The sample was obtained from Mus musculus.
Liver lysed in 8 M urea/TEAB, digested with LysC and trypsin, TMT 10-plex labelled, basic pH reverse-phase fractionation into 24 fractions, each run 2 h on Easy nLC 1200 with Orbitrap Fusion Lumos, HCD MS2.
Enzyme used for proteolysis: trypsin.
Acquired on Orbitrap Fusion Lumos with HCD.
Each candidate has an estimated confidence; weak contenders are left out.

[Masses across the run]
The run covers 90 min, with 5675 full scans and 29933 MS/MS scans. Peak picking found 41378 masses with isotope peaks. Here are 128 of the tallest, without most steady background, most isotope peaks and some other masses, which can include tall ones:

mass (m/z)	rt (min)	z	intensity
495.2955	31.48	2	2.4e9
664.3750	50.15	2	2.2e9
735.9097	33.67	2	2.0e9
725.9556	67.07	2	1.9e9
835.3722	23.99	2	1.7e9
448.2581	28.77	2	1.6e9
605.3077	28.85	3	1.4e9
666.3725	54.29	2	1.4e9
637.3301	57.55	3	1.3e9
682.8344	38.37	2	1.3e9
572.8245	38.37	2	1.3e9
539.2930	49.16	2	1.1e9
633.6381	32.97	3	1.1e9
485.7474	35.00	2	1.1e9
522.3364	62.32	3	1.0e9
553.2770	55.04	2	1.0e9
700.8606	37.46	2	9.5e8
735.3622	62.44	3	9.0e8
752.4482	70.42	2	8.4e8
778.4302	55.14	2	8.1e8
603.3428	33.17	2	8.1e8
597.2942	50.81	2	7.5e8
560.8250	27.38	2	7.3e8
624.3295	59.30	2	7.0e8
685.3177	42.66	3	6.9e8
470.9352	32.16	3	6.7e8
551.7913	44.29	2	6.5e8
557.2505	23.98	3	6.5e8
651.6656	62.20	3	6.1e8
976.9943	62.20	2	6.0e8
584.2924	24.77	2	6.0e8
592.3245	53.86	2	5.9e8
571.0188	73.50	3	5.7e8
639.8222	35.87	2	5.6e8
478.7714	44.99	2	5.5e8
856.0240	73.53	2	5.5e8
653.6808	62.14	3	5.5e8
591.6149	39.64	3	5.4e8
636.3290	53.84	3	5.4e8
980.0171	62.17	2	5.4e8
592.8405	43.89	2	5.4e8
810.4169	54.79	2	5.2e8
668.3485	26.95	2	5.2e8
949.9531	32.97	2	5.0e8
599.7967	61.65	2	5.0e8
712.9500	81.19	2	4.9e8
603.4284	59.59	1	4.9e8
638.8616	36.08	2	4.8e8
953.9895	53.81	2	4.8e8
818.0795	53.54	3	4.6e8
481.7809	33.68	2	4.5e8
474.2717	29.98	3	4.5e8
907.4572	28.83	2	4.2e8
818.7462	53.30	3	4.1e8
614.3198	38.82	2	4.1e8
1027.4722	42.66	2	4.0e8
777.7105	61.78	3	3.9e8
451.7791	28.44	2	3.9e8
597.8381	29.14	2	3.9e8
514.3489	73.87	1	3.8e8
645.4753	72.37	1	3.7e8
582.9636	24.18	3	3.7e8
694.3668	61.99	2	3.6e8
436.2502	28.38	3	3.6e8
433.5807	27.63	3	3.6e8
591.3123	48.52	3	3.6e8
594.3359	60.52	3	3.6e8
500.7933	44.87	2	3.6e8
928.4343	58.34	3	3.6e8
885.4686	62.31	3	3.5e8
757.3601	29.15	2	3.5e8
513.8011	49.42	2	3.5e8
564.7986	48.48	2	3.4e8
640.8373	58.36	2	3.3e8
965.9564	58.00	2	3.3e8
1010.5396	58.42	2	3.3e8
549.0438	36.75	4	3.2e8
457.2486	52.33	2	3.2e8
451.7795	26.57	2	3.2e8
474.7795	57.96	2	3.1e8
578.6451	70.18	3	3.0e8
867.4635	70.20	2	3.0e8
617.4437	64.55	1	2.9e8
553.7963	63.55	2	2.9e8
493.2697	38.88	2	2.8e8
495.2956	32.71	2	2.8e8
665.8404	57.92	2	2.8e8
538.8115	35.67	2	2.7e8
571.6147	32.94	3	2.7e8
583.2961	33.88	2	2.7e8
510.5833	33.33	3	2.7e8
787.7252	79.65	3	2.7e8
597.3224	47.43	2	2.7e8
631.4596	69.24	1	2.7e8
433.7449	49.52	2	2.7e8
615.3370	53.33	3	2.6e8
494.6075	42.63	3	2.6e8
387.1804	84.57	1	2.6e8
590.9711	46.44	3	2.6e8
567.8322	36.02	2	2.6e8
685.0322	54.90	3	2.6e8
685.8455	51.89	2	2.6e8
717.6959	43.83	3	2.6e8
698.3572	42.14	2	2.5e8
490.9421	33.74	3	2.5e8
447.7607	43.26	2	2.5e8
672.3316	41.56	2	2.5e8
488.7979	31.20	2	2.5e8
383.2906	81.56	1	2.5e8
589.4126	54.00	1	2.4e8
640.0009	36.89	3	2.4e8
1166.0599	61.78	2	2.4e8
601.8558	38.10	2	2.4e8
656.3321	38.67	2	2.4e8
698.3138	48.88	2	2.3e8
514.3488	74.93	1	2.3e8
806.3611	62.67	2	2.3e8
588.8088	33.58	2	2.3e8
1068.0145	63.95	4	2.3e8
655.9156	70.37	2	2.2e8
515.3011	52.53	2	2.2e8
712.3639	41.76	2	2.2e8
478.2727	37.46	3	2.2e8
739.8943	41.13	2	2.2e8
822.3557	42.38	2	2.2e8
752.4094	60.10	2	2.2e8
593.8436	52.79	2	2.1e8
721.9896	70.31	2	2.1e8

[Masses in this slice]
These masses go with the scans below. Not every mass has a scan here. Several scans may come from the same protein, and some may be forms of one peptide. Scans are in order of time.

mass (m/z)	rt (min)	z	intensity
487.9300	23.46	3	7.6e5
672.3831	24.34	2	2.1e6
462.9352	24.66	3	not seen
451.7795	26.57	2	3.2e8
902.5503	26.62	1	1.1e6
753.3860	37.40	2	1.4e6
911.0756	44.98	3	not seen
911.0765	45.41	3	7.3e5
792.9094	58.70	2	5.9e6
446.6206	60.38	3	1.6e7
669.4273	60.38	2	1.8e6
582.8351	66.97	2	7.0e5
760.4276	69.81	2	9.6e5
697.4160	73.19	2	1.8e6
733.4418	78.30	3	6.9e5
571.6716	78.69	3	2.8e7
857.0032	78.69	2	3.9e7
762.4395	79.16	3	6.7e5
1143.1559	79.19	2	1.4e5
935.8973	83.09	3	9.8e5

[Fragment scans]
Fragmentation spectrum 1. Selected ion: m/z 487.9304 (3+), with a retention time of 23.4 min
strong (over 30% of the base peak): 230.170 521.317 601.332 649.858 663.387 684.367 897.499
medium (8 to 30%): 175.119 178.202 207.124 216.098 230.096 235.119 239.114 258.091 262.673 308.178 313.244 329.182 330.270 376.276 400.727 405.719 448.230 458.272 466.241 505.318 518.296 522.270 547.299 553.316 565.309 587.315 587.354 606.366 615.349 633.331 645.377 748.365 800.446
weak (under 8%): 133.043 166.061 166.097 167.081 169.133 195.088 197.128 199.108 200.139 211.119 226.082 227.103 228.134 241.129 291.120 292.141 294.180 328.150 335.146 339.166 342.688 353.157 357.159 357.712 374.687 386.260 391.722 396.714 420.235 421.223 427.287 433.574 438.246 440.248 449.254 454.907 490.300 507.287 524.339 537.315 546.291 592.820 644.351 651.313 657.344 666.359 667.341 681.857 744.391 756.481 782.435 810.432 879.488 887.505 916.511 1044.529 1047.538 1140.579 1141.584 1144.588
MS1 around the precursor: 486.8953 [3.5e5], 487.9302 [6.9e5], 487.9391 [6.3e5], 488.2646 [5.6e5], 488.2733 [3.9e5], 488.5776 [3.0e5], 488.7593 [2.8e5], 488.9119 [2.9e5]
Marked peaks: 175.119 -> y1 +R; 421.223 -> y3 +VM[Oxidation]; 522.270 -> y4 +T; 651.313 -> y5 +E; 748.365 -> y6 +P; 374.687 -> y6^2; 553.316 -> y7^2 +K[TMT6plex]; 633.331 -> y8^2 +C[Carbamidomethyl]; 681.857 -> y9^2 +P; 454.907 -> y9^3; 197.128 -> b2 +VP; 357.159 -> b3 +C[Carbamidomethyl]; 357.712 -> b4^2 +K[TMT6plex]; 458.272 -> y4-CH4SO; 587.315 -> y5-CH4SO; 684.367 -> y6-CH4SO; 342.688 -> y6-CH4SO^2; 521.317 -> y7-CH4SO^2; 601.332 -> y8-CH4SO^2; 649.858 -> y9-CH4SO^2; 169.133 -> a2; 133.043 -> imm(C(cam)); 230.170 -> tag ion
ID: VPC[Carbamidomethyl]K[TMT6plex]PETVM[Oxidation]R
Confidence: 90%
From: Serine beta-lactamase-like protein LACTB, mitochondrial (Lactb, Q9EP89)

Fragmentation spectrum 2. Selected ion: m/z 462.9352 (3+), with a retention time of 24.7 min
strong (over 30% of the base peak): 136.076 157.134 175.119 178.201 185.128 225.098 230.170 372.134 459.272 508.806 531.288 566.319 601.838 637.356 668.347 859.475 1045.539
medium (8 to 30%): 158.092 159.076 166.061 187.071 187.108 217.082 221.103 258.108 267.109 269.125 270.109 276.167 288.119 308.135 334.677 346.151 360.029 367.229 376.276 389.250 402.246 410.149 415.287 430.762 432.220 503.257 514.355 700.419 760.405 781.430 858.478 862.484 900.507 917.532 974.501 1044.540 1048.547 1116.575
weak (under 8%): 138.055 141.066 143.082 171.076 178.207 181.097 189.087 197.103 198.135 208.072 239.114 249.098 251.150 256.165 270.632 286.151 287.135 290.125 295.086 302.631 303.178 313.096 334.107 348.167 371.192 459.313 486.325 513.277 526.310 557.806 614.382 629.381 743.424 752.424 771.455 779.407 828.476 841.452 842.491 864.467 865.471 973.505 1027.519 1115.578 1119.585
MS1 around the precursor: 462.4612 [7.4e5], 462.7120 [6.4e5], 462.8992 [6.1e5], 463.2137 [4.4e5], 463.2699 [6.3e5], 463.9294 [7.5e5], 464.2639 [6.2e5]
Marked peaks: 175.119 -> y1 +R; 432.220 -> y4 +GAE; 503.257 -> y5 +A; 430.762 -> y6^2 +K[TMT6plex]; 917.532 -> y7 +G; 459.272 -> y7^2; 508.806 -> y8^2 +V; 566.319 -> y9^2 +D; 601.838 -> y10^2 +A; 637.356 -> y11^2 +A; 185.128 -> b2 +LA; 256.165 -> b3 +A; 371.192 -> b4 +D; 158.092 -> y1-NH3; 286.151 -> y2-H2O; 287.135 -> y2-NH3; 900.507 -> y7-NH3; 557.806 -> y9-NH3^2; 157.134 -> a2; 258.108 -> int(AAD); 486.325 -> int(GK[TMT6plex]A); 514.355 -> int(VGK[TMT6plex]); 629.381 -> int(DVGK[TMT6plex]); 230.170 -> tag ion
ID: LAADVGK[TMT6plex]AGAER
Confidence: 99%
From: ADP/ATP translocase 2 (Slc25a5, P51881)

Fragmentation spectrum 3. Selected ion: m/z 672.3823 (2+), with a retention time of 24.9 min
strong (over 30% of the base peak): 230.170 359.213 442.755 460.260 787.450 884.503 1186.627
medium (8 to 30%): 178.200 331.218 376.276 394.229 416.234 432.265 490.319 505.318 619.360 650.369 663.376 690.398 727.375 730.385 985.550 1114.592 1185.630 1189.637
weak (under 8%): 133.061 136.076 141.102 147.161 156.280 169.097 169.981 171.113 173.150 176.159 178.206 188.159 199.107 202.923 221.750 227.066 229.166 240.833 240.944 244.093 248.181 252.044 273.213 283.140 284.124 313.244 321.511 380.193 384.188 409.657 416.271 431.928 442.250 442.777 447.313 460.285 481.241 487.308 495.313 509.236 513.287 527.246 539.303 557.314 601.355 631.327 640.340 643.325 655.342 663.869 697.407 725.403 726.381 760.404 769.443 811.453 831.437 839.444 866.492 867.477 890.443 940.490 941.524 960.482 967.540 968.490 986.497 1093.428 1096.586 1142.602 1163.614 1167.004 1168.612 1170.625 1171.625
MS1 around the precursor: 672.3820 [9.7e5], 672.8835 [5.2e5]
Marked peaks: 376.276 -> y1 +K[TMT6plex]; 505.318 -> y2 +E; 619.360 -> y3 +N; 690.398 -> y4 +A; 787.450 -> y5 +P; 394.229 -> y5^2; 884.503 -> y6 +P; 442.755 -> y6^2; 985.550 -> y7 +T; 359.213 -> b1 +[TMT6plex]-E; 460.260 -> b2 +T; 557.314 -> b3 +P; 725.403 -> b5 +PA; 839.444 -> b6 +N; 968.490 -> b7 +E; 487.308 -> y2-H2O; 601.355 -> y3-H2O; 769.443 -> y5-H2O; 866.492 -> y6-H2O; 867.477 -> y6-NH3; 967.540 -> y7-H2O; 442.250 -> b2-H2O; 539.303 -> b3-H2O; 331.218 -> a1; 432.265 -> a2; 697.407 -> a5; 811.453 -> a6; 940.490 -> a7; 663.376 -> prec-H2O^2; 663.869 -> prec-NH3^2; 141.102 -> int(PA-CO); 169.097 -> int(PA); 171.113 -> int(TP-CO); 199.107 -> int(TP); 244.093 -> int(NE); 283.140 -> int(PAN); 380.193 -> int(PPAN); 509.236 -> int(PPANE); 230.170 -> tag ion
ID: [TMT6plex]-ETPPANEK[TMT6plex]
Confidence: 99%
From: 5-aminolevulinate synthase, non-specific, mitochondrial (Alas1, Q8VC19)

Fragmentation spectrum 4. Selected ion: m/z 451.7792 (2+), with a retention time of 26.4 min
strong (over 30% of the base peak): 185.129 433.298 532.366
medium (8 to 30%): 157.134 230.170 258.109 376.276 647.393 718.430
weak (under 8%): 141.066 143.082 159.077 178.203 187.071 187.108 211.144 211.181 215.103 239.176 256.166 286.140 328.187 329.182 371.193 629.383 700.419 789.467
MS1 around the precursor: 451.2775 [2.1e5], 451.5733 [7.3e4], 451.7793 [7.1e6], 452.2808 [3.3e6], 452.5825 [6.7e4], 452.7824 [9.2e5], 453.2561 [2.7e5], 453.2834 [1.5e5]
Relative to scan 2, the neutral mass is about 484.24 Da lighter. The peaks in common include scan 2's b2, b3 and b4. Shifted by that mass: scan 2's y7 to 433.298 (y2 here).
Marked peaks: 376.276 -> y1 +K[TMT6plex]; 433.298 -> y2 +G; 532.366 -> y3 +V; 647.393 -> y4 +D; 718.430 -> y5 +A; 789.467 -> y6 +A; 185.129 -> b2 +LA; 256.166 -> b3 +A; 371.193 -> b4 +D; 629.383 -> y4-H2O; 700.419 -> y5-H2O; 157.134 -> a2; 143.082 -> int(AA); 159.077 -> int(AD-CO); 187.071 -> int(AD); 187.108 -> int(DV-CO); 215.103 -> int(DV); 258.109 -> int(AAD); 286.140 -> int(ADV); 230.170 -> tag ion
ID: LAADVGK[TMT6plex]
Confidence: 99%
From: ADP/ATP translocase 2 (Slc25a5, P51881) (or a close relative)

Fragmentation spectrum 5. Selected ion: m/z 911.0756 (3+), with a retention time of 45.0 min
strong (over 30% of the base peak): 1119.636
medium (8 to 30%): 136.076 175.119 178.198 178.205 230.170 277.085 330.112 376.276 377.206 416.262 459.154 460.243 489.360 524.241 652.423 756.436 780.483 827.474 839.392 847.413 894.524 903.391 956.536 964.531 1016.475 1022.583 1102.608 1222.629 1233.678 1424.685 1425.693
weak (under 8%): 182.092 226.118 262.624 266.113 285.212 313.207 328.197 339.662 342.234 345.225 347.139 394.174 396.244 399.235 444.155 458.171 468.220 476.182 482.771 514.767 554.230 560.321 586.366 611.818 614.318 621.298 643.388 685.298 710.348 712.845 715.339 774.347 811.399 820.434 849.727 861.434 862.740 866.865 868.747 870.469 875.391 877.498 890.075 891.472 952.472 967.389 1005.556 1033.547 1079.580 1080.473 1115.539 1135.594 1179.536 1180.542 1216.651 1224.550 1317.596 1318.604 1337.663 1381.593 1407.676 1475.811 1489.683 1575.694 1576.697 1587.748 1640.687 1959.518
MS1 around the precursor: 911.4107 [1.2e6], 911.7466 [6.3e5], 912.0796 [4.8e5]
Marked peaks: 175.119 -> y1 +R; 345.225 -> y3 +GI; 586.366 -> y5 +IQ; 820.434 -> y7 +SM[Oxidation]; 891.472 -> y8 +A; 514.767 -> y9^2 +H; 524.241 -> b2 +[TMT6plex]-M[Dioxidation]M; 621.298 -> b3 +P; 967.389 -> b6 +GC[Carbamidomethyl]E; 1080.473 -> b7 +I; 328.197 -> y3-NH3; 756.436 -> y7-CH4SO; 827.474 -> y8-CH4SO; 964.531 -> y9-CH4SO; 482.771 -> y9-CH4SO^2; 1135.594 -> y11-CH4SO; 1222.629 -> y12-CH4SO; 1337.663 -> y13-CH4SO; 1424.685 -> y14-CH4SO; 1587.748 -> y15-CH4SO; 136.076 -> imm(Y); 230.170 -> tag ion; 1425.693 -> y14-CH4SO 13C
ID: [TMT6plex]-M[Dioxidation]MPGC[Carbamidomethyl]EIYSDSGNHASM[Oxidation]IQGIR
Confidence: 30%
Lower-ranked matches: [TMT6plex]-MM[Dioxidation]PGC[Carbamidomethyl]EIYSDSGNHASM[Oxidation]IQGIR (confidence 10%); anything else (confidence 60%)
Positional isomers that this scan does not fully resolve.
From: 5-aminolevulinate synthase, non-specific, mitochondrial (Alas1, Q8VC19), if the peptide is right

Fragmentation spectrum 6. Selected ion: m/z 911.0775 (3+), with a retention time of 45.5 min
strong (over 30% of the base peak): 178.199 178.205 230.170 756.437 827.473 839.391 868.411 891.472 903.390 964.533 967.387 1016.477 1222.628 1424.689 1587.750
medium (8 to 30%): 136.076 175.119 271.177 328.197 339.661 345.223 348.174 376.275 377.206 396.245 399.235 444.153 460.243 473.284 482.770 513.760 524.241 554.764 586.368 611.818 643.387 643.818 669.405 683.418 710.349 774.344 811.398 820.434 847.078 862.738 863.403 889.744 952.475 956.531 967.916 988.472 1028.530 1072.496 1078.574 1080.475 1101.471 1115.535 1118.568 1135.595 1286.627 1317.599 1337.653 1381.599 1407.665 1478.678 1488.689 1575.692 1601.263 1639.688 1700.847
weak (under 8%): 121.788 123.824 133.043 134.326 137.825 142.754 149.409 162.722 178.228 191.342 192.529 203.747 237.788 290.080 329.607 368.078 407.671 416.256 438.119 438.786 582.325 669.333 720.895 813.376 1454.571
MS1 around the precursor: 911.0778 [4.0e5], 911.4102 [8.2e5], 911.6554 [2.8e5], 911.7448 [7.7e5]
Marked peaks: 175.119 -> y1 +R; 345.223 -> y3 +GI; 473.284 -> y4 +Q; 586.368 -> y5 +I; 820.434 -> y7 +SM[Oxidation]; 891.472 -> y8 +A; 1028.530 -> y9 +H; 1286.627 -> y12 +SGN; 643.818 -> y12^2; 1488.689 -> y14 +SD; 524.241 -> b2 +[TMT6plex]-M[Dioxidation]M; 967.387 -> b6; 1080.475 -> b7 +I; 271.177 -> y2-NH3; 328.197 -> y3-NH3; 669.405 -> y6-CH4SO; 756.437 -> y7-CH4SO; 827.473 -> y8-CH4SO; 964.533 -> y9-CH4SO; 1078.574 -> y10-CH4SO; 1135.595 -> y11-CH4SO; 1222.628 -> y12-CH4SO; 611.818 -> y12-CH4SO^2; 1337.653 -> y13-CH4SO; 1424.689 -> y14-CH4SO; 1587.750 -> y15-CH4SO; 889.744 -> prec-CH4SO^3; 133.043 -> imm(C(cam)); 136.076 -> imm(Y); 230.170 -> tag ion
ID: [TMT6plex]-M[Dioxidation]MPGC[Carbamidomethyl]EIYSDSGNHASM[Oxidation]IQGIR
Confidence: 65%
Lower-ranked matches: [TMT6plex]-MM[Dioxidation]PGC[Carbamidomethyl]EIYSDSGNHASM[Oxidation]IQGIR (confidence 25%)
Positional isomers that this scan does not fully resolve.
From: 5-aminolevulinate synthase, non-specific, mitochondrial (Alas1, Q8VC19)

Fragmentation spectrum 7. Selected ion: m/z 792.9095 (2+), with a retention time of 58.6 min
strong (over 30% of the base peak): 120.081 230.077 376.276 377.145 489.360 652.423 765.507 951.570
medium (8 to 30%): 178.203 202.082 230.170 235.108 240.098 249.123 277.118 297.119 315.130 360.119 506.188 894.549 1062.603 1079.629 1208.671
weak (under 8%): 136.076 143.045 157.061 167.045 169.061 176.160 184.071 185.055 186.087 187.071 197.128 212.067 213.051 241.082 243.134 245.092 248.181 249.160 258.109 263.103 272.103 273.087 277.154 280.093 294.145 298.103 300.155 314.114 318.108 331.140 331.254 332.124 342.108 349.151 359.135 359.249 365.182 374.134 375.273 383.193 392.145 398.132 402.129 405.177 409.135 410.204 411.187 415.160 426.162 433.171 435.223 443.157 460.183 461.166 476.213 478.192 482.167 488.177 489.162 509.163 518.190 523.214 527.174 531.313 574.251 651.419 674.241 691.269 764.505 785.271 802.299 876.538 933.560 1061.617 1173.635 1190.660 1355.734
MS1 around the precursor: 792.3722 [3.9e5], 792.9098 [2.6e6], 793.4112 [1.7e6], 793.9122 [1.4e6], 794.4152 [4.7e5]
Marked peaks: 376.276 -> y1 +K[TMT6plex]; 489.360 -> y2 +L; 652.423 -> y3 +Y; 765.507 -> y4 +L; 894.549 -> y5 +E; 951.570 -> y6 +G; 1079.629 -> y7 +Q; 1208.671 -> y8 +E; 1355.734 -> y9 +F; 230.077 -> b2 +ND; 377.145 -> b3 +F; 506.188 -> b4 +E; 691.269 -> b6 +QG; 359.249 -> y1-NH3; 876.538 -> y5-H2O; 933.560 -> y6-H2O; 1061.617 -> y7-H2O; 1062.603 -> y7-NH3; 531.313 -> y7-H2O^2; 1190.660 -> y8-H2O; 212.067 -> b2-H2O; 213.051 -> b2-NH3; 359.135 -> b3-H2O; 360.119 -> b3-NH3; 488.177 -> b4-H2O; 489.162 -> b4-NH3; 674.241 -> b6-NH3; 802.299 -> b7-H2O; 202.082 -> a2; 349.151 -> a3; 478.192 -> a4; 169.061 -> int(GE-H2O); 186.087 -> int(QG); 187.071 -> int(GE); 235.108 -> int(DF-CO); 240.098 -> int(EQ-H2O); 243.134 -> int(EL); 249.123 -> int(FE-CO); 249.160 -> int(LY-CO); 258.109 -> int(EQ); 263.103 -> int(DF); 277.118 -> int(FE); 277.154 -> int(LY); 297.119 -> int(EQG-H2O); 300.155 -> int(GEL); 315.130 -> int(EQG); 374.134 -> int(DFE-H2O); 392.145 -> int(DFE); 405.177 -> int(FEQ); 120.081 -> imm(F); 136.076 -> imm(Y); 230.170 -> tag ion
ID: NDFEQGELYLK[TMT6plex]
Confidence: 99%
From: Serine beta-lactamase-like protein LACTB, mitochondrial (Lactb, Q9EP89)

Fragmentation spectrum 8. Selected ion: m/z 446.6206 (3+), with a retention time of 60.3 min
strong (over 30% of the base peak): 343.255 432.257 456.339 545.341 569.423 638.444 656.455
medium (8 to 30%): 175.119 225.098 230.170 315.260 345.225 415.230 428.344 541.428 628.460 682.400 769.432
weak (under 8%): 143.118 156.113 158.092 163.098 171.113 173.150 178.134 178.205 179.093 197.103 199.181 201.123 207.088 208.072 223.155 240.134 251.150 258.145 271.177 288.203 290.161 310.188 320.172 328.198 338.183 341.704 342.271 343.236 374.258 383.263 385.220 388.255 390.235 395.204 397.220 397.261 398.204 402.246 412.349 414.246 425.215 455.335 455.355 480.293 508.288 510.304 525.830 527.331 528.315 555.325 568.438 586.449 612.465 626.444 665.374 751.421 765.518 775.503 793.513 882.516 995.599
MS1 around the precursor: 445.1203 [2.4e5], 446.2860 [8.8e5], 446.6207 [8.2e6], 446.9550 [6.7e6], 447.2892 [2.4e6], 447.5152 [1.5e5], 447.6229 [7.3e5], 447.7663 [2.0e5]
Marked peaks: 175.119 -> y1 +R; 288.203 -> y2 +I; 345.225 -> y3 +G; 432.257 -> y4 +S; 545.341 -> y5 +L; 682.400 -> y6 +H; 341.704 -> y6^2; 769.432 -> y7 +S; 385.220 -> y7^2; 882.516 -> y8 +I; 995.599 -> y9 +L; 343.255 -> b1 +[TMT6plex]-L; 456.339 -> b2 +L; 569.423 -> b3 +I; 656.455 -> b4 +S; 793.513 -> b5 +H; 397.261 -> b5^2; 525.830 -> b8^2 +LSG; 158.092 -> y1-NH3; 271.177 -> y2-NH3; 328.198 -> y3-NH3; 414.246 -> y4-H2O; 415.230 -> y4-NH3; 527.331 -> y5-H2O; 528.315 -> y5-NH3; 665.374 -> y6-NH3; 751.421 -> y7-H2O; 638.444 -> b4-H2O; 775.503 -> b5-H2O; 388.255 -> b5-H2O^2; 315.260 -> a1; 428.344 -> a2; 541.428 -> a3; 628.460 -> a4; 765.518 -> a5; 143.118 -> int(GI-CO); 171.113 -> int(GI); 197.103 -> int(SH-CO); 201.123 -> int(IS); 207.088 -> int(SH-H2O); 223.155 -> int(HL-CO); 225.098 -> int(SH); 240.134 -> int(LSG-H2O); 251.150 -> int(HL); 258.145 -> int(LSG); 320.172 -> int(ISH-H2O); 338.183 -> int(ISH); 395.204 -> int(HLSG); 425.215 -> int(SHLS); 230.170 -> tag ion
ID: [TMT6plex]-LLISHLSGIR
Confidence: 99%
From: Serine beta-lactamase-like protein LACTB, mitochondrial (Lactb, Q9EP89)

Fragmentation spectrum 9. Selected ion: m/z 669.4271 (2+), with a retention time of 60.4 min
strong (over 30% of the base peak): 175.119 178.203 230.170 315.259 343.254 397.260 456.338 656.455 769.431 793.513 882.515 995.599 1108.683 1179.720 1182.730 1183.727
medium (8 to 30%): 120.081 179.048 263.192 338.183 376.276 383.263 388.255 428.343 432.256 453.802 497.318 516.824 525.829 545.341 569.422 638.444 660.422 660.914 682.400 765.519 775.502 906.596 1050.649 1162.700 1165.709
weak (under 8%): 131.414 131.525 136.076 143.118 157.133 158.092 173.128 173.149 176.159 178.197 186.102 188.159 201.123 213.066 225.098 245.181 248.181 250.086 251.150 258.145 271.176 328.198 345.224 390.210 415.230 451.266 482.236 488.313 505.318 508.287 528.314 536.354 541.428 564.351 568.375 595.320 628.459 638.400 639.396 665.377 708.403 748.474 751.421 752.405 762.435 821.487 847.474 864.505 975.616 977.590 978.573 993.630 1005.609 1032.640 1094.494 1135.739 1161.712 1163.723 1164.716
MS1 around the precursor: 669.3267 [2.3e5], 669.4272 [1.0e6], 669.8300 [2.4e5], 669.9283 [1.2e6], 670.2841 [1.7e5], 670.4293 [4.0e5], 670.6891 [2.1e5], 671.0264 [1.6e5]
The same neutral mass as scan 8, in a different charge state and at about the same time. The peaks in common include scan 8's y1, y3, y4, y5, y6, y7, y8 and y9.
Marked peaks: 175.119 -> y1 +R; 345.224 -> y3 +GI; 432.256 -> y4 +S; 545.341 -> y5 +L; 682.400 -> y6 +H; 769.431 -> y7 +S; 882.515 -> y8 +I; 995.599 -> y9 +L; 343.254 -> b1 +[TMT6plex]-L; 456.338 -> b2 +L; 569.422 -> b3 +I; 656.455 -> b4 +S; 793.513 -> b5 +H; 397.260 -> b5^2; 906.596 -> b6 +L; 453.802 -> b6^2; 993.630 -> b7 +S; 497.318 -> b7^2; 1050.649 -> b8 +G; 525.829 -> b8^2; 158.092 -> y1-NH3; 271.176 -> y2-NH3; 328.198 -> y3-NH3; 415.230 -> y4-NH3; 528.314 -> y5-NH3; 665.377 -> y6-NH3; 751.421 -> y7-H2O; 752.405 -> y7-NH3; 864.505 -> y8-H2O; 977.590 -> y9-H2O; 978.573 -> y9-NH3; 638.444 -> b4-H2O; 775.502 -> b5-H2O; 388.255 -> b5-H2O^2; 975.616 -> b7-H2O; 488.313 -> b7-H2O^2; 1032.640 -> b8-H2O; 516.824 -> b8-H2O^2; 315.259 -> a1; 428.343 -> a2; 541.428 -> a3; 628.459 -> a4; 765.519 -> a5; 660.422 -> prec-H2O^2; 660.914 -> prec-NH3^2; 173.128 -> int(IS-CO); 201.123 -> int(IS); 225.098 -> int(SH); 251.150 -> int(HL); 258.145 -> int(LSG); 338.183 -> int(ISH); 451.266 -> int(LISH); 230.170 -> tag ion
ID: [TMT6plex]-LLISHLSGIR
Confidence: 99%
From: Serine beta-lactamase-like protein LACTB, mitochondrial (Lactb, Q9EP89)

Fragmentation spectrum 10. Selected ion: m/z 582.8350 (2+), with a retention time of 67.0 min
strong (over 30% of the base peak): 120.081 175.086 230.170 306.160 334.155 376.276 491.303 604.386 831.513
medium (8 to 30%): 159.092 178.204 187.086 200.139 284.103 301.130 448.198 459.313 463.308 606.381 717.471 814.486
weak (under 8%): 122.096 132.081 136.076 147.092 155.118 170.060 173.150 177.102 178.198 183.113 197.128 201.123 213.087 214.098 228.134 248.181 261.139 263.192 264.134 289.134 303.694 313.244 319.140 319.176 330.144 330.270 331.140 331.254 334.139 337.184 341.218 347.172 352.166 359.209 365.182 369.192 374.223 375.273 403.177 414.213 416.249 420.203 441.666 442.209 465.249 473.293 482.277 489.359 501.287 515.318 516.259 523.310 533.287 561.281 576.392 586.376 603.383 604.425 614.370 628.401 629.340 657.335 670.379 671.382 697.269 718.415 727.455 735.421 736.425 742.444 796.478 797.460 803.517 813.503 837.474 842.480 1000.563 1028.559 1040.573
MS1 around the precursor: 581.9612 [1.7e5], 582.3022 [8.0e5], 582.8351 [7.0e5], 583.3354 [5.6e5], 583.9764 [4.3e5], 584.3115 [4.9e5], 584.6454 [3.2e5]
Marked peaks: 376.276 -> y1 +K[TMT6plex]; 491.303 -> y2 +D; 604.386 -> y3 +L; 717.471 -> y4 +I; 831.513 -> y5 +N; 334.155 -> b2 +FW; 448.198 -> b3 +N; 561.281 -> b4 +I; 473.293 -> y2-H2O; 586.376 -> y3-H2O; 813.503 -> y5-H2O; 814.486 -> y5-NH3; 1000.563 -> y6-NH3; 657.335 -> b5-NH3; 306.160 -> a2; 420.203 -> a3; 533.287 -> a4; 200.139 -> int(NI-CO); 228.134 -> int(NI); 301.130 -> int(WN); 341.218 -> int(NIL); 414.213 -> int(WNI); 120.081 -> imm(F); 159.092 -> imm(W); 230.170 -> tag ion
ID: FWNILDK[TMT6plex]
Confidence: 98%
From: Carboxylesterase 3A (Ces3a, Q63880)

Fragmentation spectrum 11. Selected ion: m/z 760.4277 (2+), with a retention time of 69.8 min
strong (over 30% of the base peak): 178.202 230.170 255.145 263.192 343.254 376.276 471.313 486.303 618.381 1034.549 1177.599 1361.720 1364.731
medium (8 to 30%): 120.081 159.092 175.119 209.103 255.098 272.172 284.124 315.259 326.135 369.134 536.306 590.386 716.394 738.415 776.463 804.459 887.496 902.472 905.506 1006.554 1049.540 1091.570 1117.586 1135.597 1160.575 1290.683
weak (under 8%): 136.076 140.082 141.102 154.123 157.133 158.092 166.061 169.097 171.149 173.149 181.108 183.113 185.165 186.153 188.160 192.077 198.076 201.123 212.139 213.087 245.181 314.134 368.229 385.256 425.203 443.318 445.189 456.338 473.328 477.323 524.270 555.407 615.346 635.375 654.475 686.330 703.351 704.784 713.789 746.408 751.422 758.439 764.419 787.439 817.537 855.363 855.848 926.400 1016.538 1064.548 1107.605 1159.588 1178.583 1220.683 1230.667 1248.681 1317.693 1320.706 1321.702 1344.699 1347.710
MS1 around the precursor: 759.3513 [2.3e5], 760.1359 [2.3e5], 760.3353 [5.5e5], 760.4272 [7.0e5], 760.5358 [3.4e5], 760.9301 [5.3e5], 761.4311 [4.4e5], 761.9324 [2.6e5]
Marked peaks: 175.119 -> y1 +R; 272.172 -> y2 +P; 385.256 -> y3 +L; 486.303 -> y4 +T; 615.346 -> y5 +E; 716.394 -> y6 +T; 902.472 -> y7 +W; 1049.540 -> y8 +F; 1177.599 -> y9 +Q; 343.254 -> b1 +[TMT6plex]-L; 471.313 -> b2 +Q; 618.381 -> b3 +F; 804.459 -> b4 +W; 905.506 -> b5 +T; 1034.549 -> b6 +E; 1135.597 -> b7 +T; 1248.681 -> b8 +L; 158.092 -> y1-NH3; 255.145 -> y2-NH3; 368.229 -> y3-NH3; 1159.588 -> y9-H2O; 1160.575 -> y9-NH3; 787.439 -> b4-NH3; 887.496 -> b5-H2O; 1016.538 -> b6-H2O; 1117.586 -> b7-H2O; 1230.667 -> b8-H2O; 315.259 -> a1; 443.318 -> a2; 590.386 -> a3; 776.463 -> a4; 1006.554 -> a6; 1107.605 -> a7; 1220.683 -> a8; 751.422 -> prec-H2O^2; 120.081 -> imm(F); 159.092 -> imm(W); 230.170 -> tag ion
ID: [TMT6plex]-LQFWTETLPR
Confidence: 99%
From: Carboxylesterase 3A (Ces3a, Q63880) (or a close relative)

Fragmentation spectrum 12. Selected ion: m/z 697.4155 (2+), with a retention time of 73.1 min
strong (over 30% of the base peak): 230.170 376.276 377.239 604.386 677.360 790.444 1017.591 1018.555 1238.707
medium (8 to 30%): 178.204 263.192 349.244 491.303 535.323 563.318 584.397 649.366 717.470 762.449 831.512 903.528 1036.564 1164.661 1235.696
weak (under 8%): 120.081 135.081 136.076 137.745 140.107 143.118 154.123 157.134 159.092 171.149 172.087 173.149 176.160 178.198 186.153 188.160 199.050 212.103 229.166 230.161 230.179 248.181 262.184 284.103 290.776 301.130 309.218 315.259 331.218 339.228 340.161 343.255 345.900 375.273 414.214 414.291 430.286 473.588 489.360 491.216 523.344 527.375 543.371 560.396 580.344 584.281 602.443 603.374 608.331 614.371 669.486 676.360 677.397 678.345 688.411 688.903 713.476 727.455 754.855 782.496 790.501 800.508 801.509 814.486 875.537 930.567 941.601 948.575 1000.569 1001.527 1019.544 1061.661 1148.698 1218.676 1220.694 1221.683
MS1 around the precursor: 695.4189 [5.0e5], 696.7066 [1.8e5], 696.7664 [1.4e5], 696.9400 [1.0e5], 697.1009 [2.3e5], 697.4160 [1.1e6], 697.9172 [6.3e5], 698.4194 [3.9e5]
Compared with scan 10, the neutral mass is about 229.16 Da heavier. Recurring here: that scan's y1, y2, y3, y4 and y5. Shifted by that mass: that scan's b2 to 563.318, b3 to 677.360, b4 to 790.444.
Marked peaks: 376.276 -> y1 +K[TMT6plex]; 491.303 -> y2 +D; 604.386 -> y3 +L; 717.470 -> y4 +I; 831.512 -> y5 +N; 1017.591 -> y6 +W; 377.239 -> b1 +[TMT6plex]-F; 563.318 -> b2 +W; 677.360 -> b3 +N; 790.444 -> b4 +I; 903.528 -> b5 +L; 1018.555 -> b6 +D; 814.486 -> y5-NH3; 1000.569 -> y6-NH3; 1001.527 -> b6-NH3; 349.244 -> a1; 535.323 -> a2; 649.366 -> a3; 762.449 -> a4; 875.537 -> a5; 688.411 -> prec-H2O^2; 688.903 -> prec-NH3^2; 301.130 -> int(WN); 414.214 -> int(WNI); 120.081 -> imm(F); 159.092 -> imm(W); 230.170 -> tag ion
ID: [TMT6plex]-FWNILDK[TMT6plex]
Confidence: 99%
From: Carboxylesterase 3A (Ces3a, Q63880)

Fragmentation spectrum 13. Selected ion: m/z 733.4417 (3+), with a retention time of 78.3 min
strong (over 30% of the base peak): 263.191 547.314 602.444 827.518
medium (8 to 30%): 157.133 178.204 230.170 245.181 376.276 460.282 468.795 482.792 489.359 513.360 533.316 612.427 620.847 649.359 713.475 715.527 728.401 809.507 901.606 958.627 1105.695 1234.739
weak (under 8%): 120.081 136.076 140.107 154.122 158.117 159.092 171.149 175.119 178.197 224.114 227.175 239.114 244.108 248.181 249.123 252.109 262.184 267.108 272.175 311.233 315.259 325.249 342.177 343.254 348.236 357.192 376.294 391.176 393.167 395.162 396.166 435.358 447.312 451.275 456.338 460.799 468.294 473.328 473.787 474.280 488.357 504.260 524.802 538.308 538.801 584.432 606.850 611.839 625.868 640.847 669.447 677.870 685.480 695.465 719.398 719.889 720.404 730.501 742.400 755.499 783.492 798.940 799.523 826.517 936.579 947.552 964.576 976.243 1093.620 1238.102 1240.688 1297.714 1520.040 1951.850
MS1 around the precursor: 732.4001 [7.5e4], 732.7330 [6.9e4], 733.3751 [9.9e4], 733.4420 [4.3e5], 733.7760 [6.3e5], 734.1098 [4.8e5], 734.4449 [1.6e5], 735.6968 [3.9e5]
Marked peaks: 376.276 -> y1 +K[TMT6plex]; 489.359 -> y2 +L; 245.181 -> y2^2; 602.444 -> y3 +L; 715.527 -> y4 +L; 901.606 -> y5 +W; 958.627 -> y6 +G; 1105.695 -> y7 +F; 1234.739 -> y8 +E; 343.254 -> b1 +[TMT6plex]-L; 456.338 -> b2 +L; 513.360 -> b3 +G; 612.427 -> b4 +V; 713.475 -> b5 +T; 827.518 -> b6 +N; 964.576 -> b7 +H; 482.792 -> b7^2; 1093.620 -> b8 +E; 547.314 -> b8^2; 1240.688 -> b9 +F; 620.847 -> b9^2; 1297.714 -> b10 +G; 649.359 -> b10^2; 742.400 -> b11^2 +W; 798.940 -> b12^2 +L; 584.432 -> y3-H2O; 695.465 -> b5-H2O; 809.507 -> b6-H2O; 947.552 -> b7-NH3; 473.787 -> b7-H2O^2; 474.280 -> b7-NH3^2; 538.308 -> b8-H2O^2; 538.801 -> b8-NH3^2; 611.839 -> b9-H2O^2; 640.847 -> b10-NH3^2; 315.259 -> a1; 685.480 -> a5; 799.523 -> a6; 936.579 -> a7; 224.114 -> int(NH-CO); 227.175 -> int(LL); 239.114 -> int(HE-CO); 244.108 -> int(GW); 252.109 -> int(NH); 267.108 -> int(HE); 357.192 -> int(GWL); 391.176 -> int(FGW); 504.260 -> int(FGWL); 120.081 -> imm(F); 159.092 -> imm(W); 230.170 -> tag ion
ID: [TMT6plex]-LLGVTNHEFGWLLLK[TMT6plex]
Confidence: 99%
From: Carboxylesterase 3A (Ces3a, Q63880) (or a close relative)

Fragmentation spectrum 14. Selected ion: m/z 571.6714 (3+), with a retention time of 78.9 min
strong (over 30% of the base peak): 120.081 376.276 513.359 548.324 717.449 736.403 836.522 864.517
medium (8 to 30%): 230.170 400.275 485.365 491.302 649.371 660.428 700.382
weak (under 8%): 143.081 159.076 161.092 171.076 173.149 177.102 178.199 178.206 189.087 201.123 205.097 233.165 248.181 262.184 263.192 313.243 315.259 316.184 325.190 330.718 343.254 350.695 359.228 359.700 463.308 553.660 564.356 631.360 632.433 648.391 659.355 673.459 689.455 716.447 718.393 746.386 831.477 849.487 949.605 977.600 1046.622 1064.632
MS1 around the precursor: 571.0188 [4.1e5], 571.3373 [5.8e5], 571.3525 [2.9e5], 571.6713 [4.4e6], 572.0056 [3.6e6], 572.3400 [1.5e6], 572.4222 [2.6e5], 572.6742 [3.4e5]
Marked peaks: 376.276 -> y1 +K[TMT6plex]; 491.302 -> y2 +D; 548.324 -> y3 +G; 649.371 -> y4 +T; 325.190 -> y4^2; 736.403 -> y5 +S; 849.487 -> y6 +L; 343.254 -> b1 +[TMT6plex]-L; 400.275 -> b2 +G; 513.359 -> b3 +I; 660.428 -> b4 +F; 717.449 -> b5 +G; 864.517 -> b6 +F; 977.600 -> b7 +L; 1064.632 -> b8 +S; 631.360 -> y4-H2O; 316.184 -> y4-H2O^2; 718.393 -> y5-H2O; 359.700 -> y5-H2O^2; 831.477 -> y6-H2O; 1046.622 -> b8-H2O; 315.259 -> a1; 485.365 -> a3; 632.433 -> a4; 689.455 -> a5; 836.522 -> a6; 949.605 -> a7; 159.076 -> int(TG); 161.092 -> int(ST-CO); 171.076 -> int(ST-H2O); 177.102 -> int(FG-CO); 189.087 -> int(ST); 201.123 -> int(LS); 205.097 -> int(FG); 120.081 -> imm(F); 230.170 -> tag ion
ID: [TMT6plex]-LGIFGFLSTGDK[TMT6plex]
Confidence: 99%
From: Carboxylesterase 3A (Ces3a, Q63880) (or a close relative)

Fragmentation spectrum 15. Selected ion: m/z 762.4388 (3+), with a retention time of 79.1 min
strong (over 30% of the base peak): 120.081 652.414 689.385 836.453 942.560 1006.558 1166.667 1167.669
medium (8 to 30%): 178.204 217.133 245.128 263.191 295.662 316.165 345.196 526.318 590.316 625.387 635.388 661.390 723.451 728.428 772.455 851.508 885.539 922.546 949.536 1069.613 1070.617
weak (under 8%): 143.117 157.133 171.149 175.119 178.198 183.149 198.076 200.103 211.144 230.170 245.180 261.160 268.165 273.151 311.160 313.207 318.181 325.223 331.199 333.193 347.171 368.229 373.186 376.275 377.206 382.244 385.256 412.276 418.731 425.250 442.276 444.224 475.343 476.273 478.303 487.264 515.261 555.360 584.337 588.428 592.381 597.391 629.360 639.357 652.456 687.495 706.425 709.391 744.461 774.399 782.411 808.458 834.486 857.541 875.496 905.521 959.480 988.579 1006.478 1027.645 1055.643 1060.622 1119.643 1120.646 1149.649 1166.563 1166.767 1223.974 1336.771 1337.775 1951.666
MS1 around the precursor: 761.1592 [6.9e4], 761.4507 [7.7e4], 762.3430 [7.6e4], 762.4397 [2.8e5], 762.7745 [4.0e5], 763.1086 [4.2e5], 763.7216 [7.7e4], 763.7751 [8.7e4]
Marked peaks: 175.119 -> y1 +R; 385.256 -> y3 +PL; 442.276 -> y4 +G; 555.360 -> y5 +L; 652.414 -> y6 +P; 723.451 -> y7 +A; 851.508 -> y8 +Q; 922.546 -> y9 +A; 1069.613 -> y10 +F; 1166.667 -> y11 +P; 1336.771 -> y13 +GI; 905.521 -> y17^2; 377.206 -> b1 +[TMT6plex]-M[Oxidation]; 476.273 -> b2 +V; 590.316 -> b3 +N; 689.385 -> b4 +V; 836.453 -> b5 +F; 949.536 -> b6 +L; 1006.558 -> b7 +G; 1119.643 -> b8 +I; 368.229 -> y3-NH3; 425.250 -> y4-NH3; 635.388 -> y6-NH3; 706.425 -> y7-NH3; 834.486 -> y8-NH3; 1149.649 -> y11-NH3; 412.276 -> b2-CH4SO; 526.318 -> b3-CH4SO; 625.387 -> b4-CH4SO; 772.455 -> b5-CH4SO; 885.539 -> b6-CH4SO; 942.560 -> b7-CH4SO; 1055.643 -> b8-CH4SO; 661.390 -> a4; 808.458 -> a5; 183.149 -> int(IP-CO); 200.103 -> int(AQ); 211.144 -> int(IP); 217.133 -> int(PF-CO); 245.128 -> int(PF); 261.160 -> int(FL); 268.165 -> int(GIP); 316.165 -> int(PFA); 318.181 -> int(FLG); 347.171 -> int(FAQ); 444.224 -> int(PFAQ); 478.303 -> int(PLGPL); 515.261 -> int(PFAQA); 120.081 -> imm(F); 230.170 -> tag ion; 1070.617 -> y10 13C; 1120.646 -> b8 13C; 1167.669 -> y11 13C; 1337.775 -> y13 13C
ID: [TMT6plex]-M[Oxidation]VNVFLGIPFAQAPLGPLR
Confidence: 99%
From: Carboxylesterase 3A (Ces3a, Q63880)

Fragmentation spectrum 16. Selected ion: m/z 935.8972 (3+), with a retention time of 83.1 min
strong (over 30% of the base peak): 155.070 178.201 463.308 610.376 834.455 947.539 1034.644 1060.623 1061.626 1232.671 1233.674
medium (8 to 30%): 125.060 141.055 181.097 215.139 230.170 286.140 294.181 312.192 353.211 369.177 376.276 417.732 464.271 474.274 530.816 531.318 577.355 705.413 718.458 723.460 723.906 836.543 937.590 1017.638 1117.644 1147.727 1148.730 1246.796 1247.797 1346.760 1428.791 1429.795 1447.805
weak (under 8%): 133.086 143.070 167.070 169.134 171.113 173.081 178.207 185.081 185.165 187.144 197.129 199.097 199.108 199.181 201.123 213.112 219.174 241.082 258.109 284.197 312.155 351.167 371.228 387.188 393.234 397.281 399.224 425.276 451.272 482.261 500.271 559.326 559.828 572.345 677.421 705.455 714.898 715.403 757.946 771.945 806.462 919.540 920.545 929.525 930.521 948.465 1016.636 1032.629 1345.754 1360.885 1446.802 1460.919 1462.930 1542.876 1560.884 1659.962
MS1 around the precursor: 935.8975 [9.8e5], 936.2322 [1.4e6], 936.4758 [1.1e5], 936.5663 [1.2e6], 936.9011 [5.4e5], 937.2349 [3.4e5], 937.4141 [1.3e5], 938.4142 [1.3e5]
Marked peaks: 376.276 -> y1 +K[TMT6plex]; 463.308 -> y2 +S; 610.376 -> y3 +F; 723.460 -> y4 +I; 836.543 -> y5 +L; 937.590 -> y6 +T; 1034.644 -> y7 +P; 1147.727 -> y8 +I; 1246.796 -> y9 +V; 1460.919 -> y11 +TL; 393.234 -> b1 +[TMT6plex]-Y; 464.271 -> b2 +A; 577.355 -> b3 +L; 705.413 -> b4 +Q; 834.455 -> b5 +E; 947.539 -> b6 +L; 1060.623 -> b7 +L; 1117.644 -> b8 +G; 1232.671 -> b9 +D; 1345.754 -> b10 +I; 1446.802 -> b11 +T; 705.455 -> y4-H2O; 1016.636 -> y7-H2O; 929.525 -> b6-H2O; 930.521 -> b6-NH3; 1428.791 -> b11-H2O; 677.421 -> a4; 806.462 -> a5; 919.540 -> a6; 1032.629 -> a7; 171.113 -> int(LG); 181.097 -> int(PT-H2O); 187.144 -> int(IT-CO); 197.129 -> int(IT-H2O); 199.108 -> int(PT); 215.139 -> int(IT); 258.109 -> int(QE); 284.197 -> int(LLG); 286.140 -> int(LGD); 294.181 -> int(IPT-H2O); 312.192 -> int(IPT); 387.188 -> int(GDIT); 399.224 -> int(LLGD); 425.276 -> int(IPTL); 572.345 -> int(PTLIF); 230.170 -> tag ion; 920.545 -> a6 13C; 1061.626 -> b7 13C; 1148.730 -> y8 13C; 1233.674 -> b9 13C; 1247.797 -> y9 13C; 1447.805 -> b11 13C
ID: [TMT6plex]-YALQELLGDITLVIPTLIFSK[TMT6plex]
Confidence: 99%
From: Carboxylesterase 3A (Ces3a, Q63880)

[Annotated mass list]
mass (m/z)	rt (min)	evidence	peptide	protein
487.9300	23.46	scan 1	VPC[Carbamidomethyl]K[TMT6plex]PETVM[Oxidation]R	Lactb
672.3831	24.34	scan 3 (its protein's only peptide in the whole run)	[TMT6plex]-ETPPANEK[TMT6plex]	Alas1 (rests on one peptide)
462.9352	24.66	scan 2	LAADVGK[TMT6plex]AGAER	Slc25a5
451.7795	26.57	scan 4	LAADVGK[TMT6plex]	Slc25a5 (or a close relative)
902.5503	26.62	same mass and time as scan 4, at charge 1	LAADVGK[TMT6plex]	Slc25a5 (or a close relative)
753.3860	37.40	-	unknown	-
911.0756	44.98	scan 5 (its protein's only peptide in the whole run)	[TMT6plex]-M[Dioxidation]MPGC[Carbamidomethyl]EIYSDSGNHASM[Oxidation]IQGIR (only a guess)	Alas1, if the peptide is right (rests on one peptide)
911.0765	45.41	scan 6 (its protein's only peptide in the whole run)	[TMT6plex]-M[Dioxidation]MPGC[Carbamidomethyl]EIYSDSGNHASM[Oxidation]IQGIR (site uncertain)	Alas1 (rests on one peptide)
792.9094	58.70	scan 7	NDFEQGELYLK[TMT6plex]	Lactb
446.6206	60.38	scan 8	[TMT6plex]-LLISHLSGIR	Lactb
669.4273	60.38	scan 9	[TMT6plex]-LLISHLSGIR	Lactb
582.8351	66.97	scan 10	FWNILDK[TMT6plex]	Ces3a
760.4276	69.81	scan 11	[TMT6plex]-LQFWTETLPR	Ces3a (or a close relative)
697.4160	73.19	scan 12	[TMT6plex]-FWNILDK[TMT6plex]	Ces3a
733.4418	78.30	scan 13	[TMT6plex]-LLGVTNHEFGWLLLK[TMT6plex]	Ces3a (or a close relative)
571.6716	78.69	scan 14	[TMT6plex]-LGIFGFLSTGDK[TMT6plex]	Ces3a (or a close relative)
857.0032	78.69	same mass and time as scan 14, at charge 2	[TMT6plex]-LGIFGFLSTGDK[TMT6plex]	Ces3a (or a close relative)
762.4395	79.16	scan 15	[TMT6plex]-M[Oxidation]VNVFLGIPFAQAPLGPLR	Ces3a
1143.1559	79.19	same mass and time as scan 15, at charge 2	[TMT6plex]-M[Oxidation]VNVFLGIPFAQAPLGPLR	Ces3a
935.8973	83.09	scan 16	[TMT6plex]-YALQELLGDITLVIPTLIFSK[TMT6plex]	Ces3a

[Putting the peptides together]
- Scans 1, 7, 8 and 9: 3 peptides of Serine beta-lactamase-like protein LACTB, mitochondrial (Lactb, Q9EP89). These scans cover residues 150-159, 210-219 and 289-299 of its 551 residues.
- Scans 2 and 4: 2 peptides of ADP/ATP translocase 2 (Slc25a5, P51881). These scans cover residues 141-152 of its 298 residues. 1 of the peptides could also come from a close relative.
- Scans 3 and 6: 2 peptides of 5-aminolevulinate synthase, non-specific, mitochondrial (Alas1, Q8VC19). These scans cover residues 60-67 and 328-349 of its 642 residues. Scan 5 may belong here too.
- Scans 10, 11, 12, 13, 14, 15 and 16: 6 peptides of Carboxylesterase 3A (Ces3a, Q63880). These scans cover residues 59-77, 183-194, 340-361, 407-427 and 544-553 of its 571 residues. 3 of the peptides could also come from a close relative.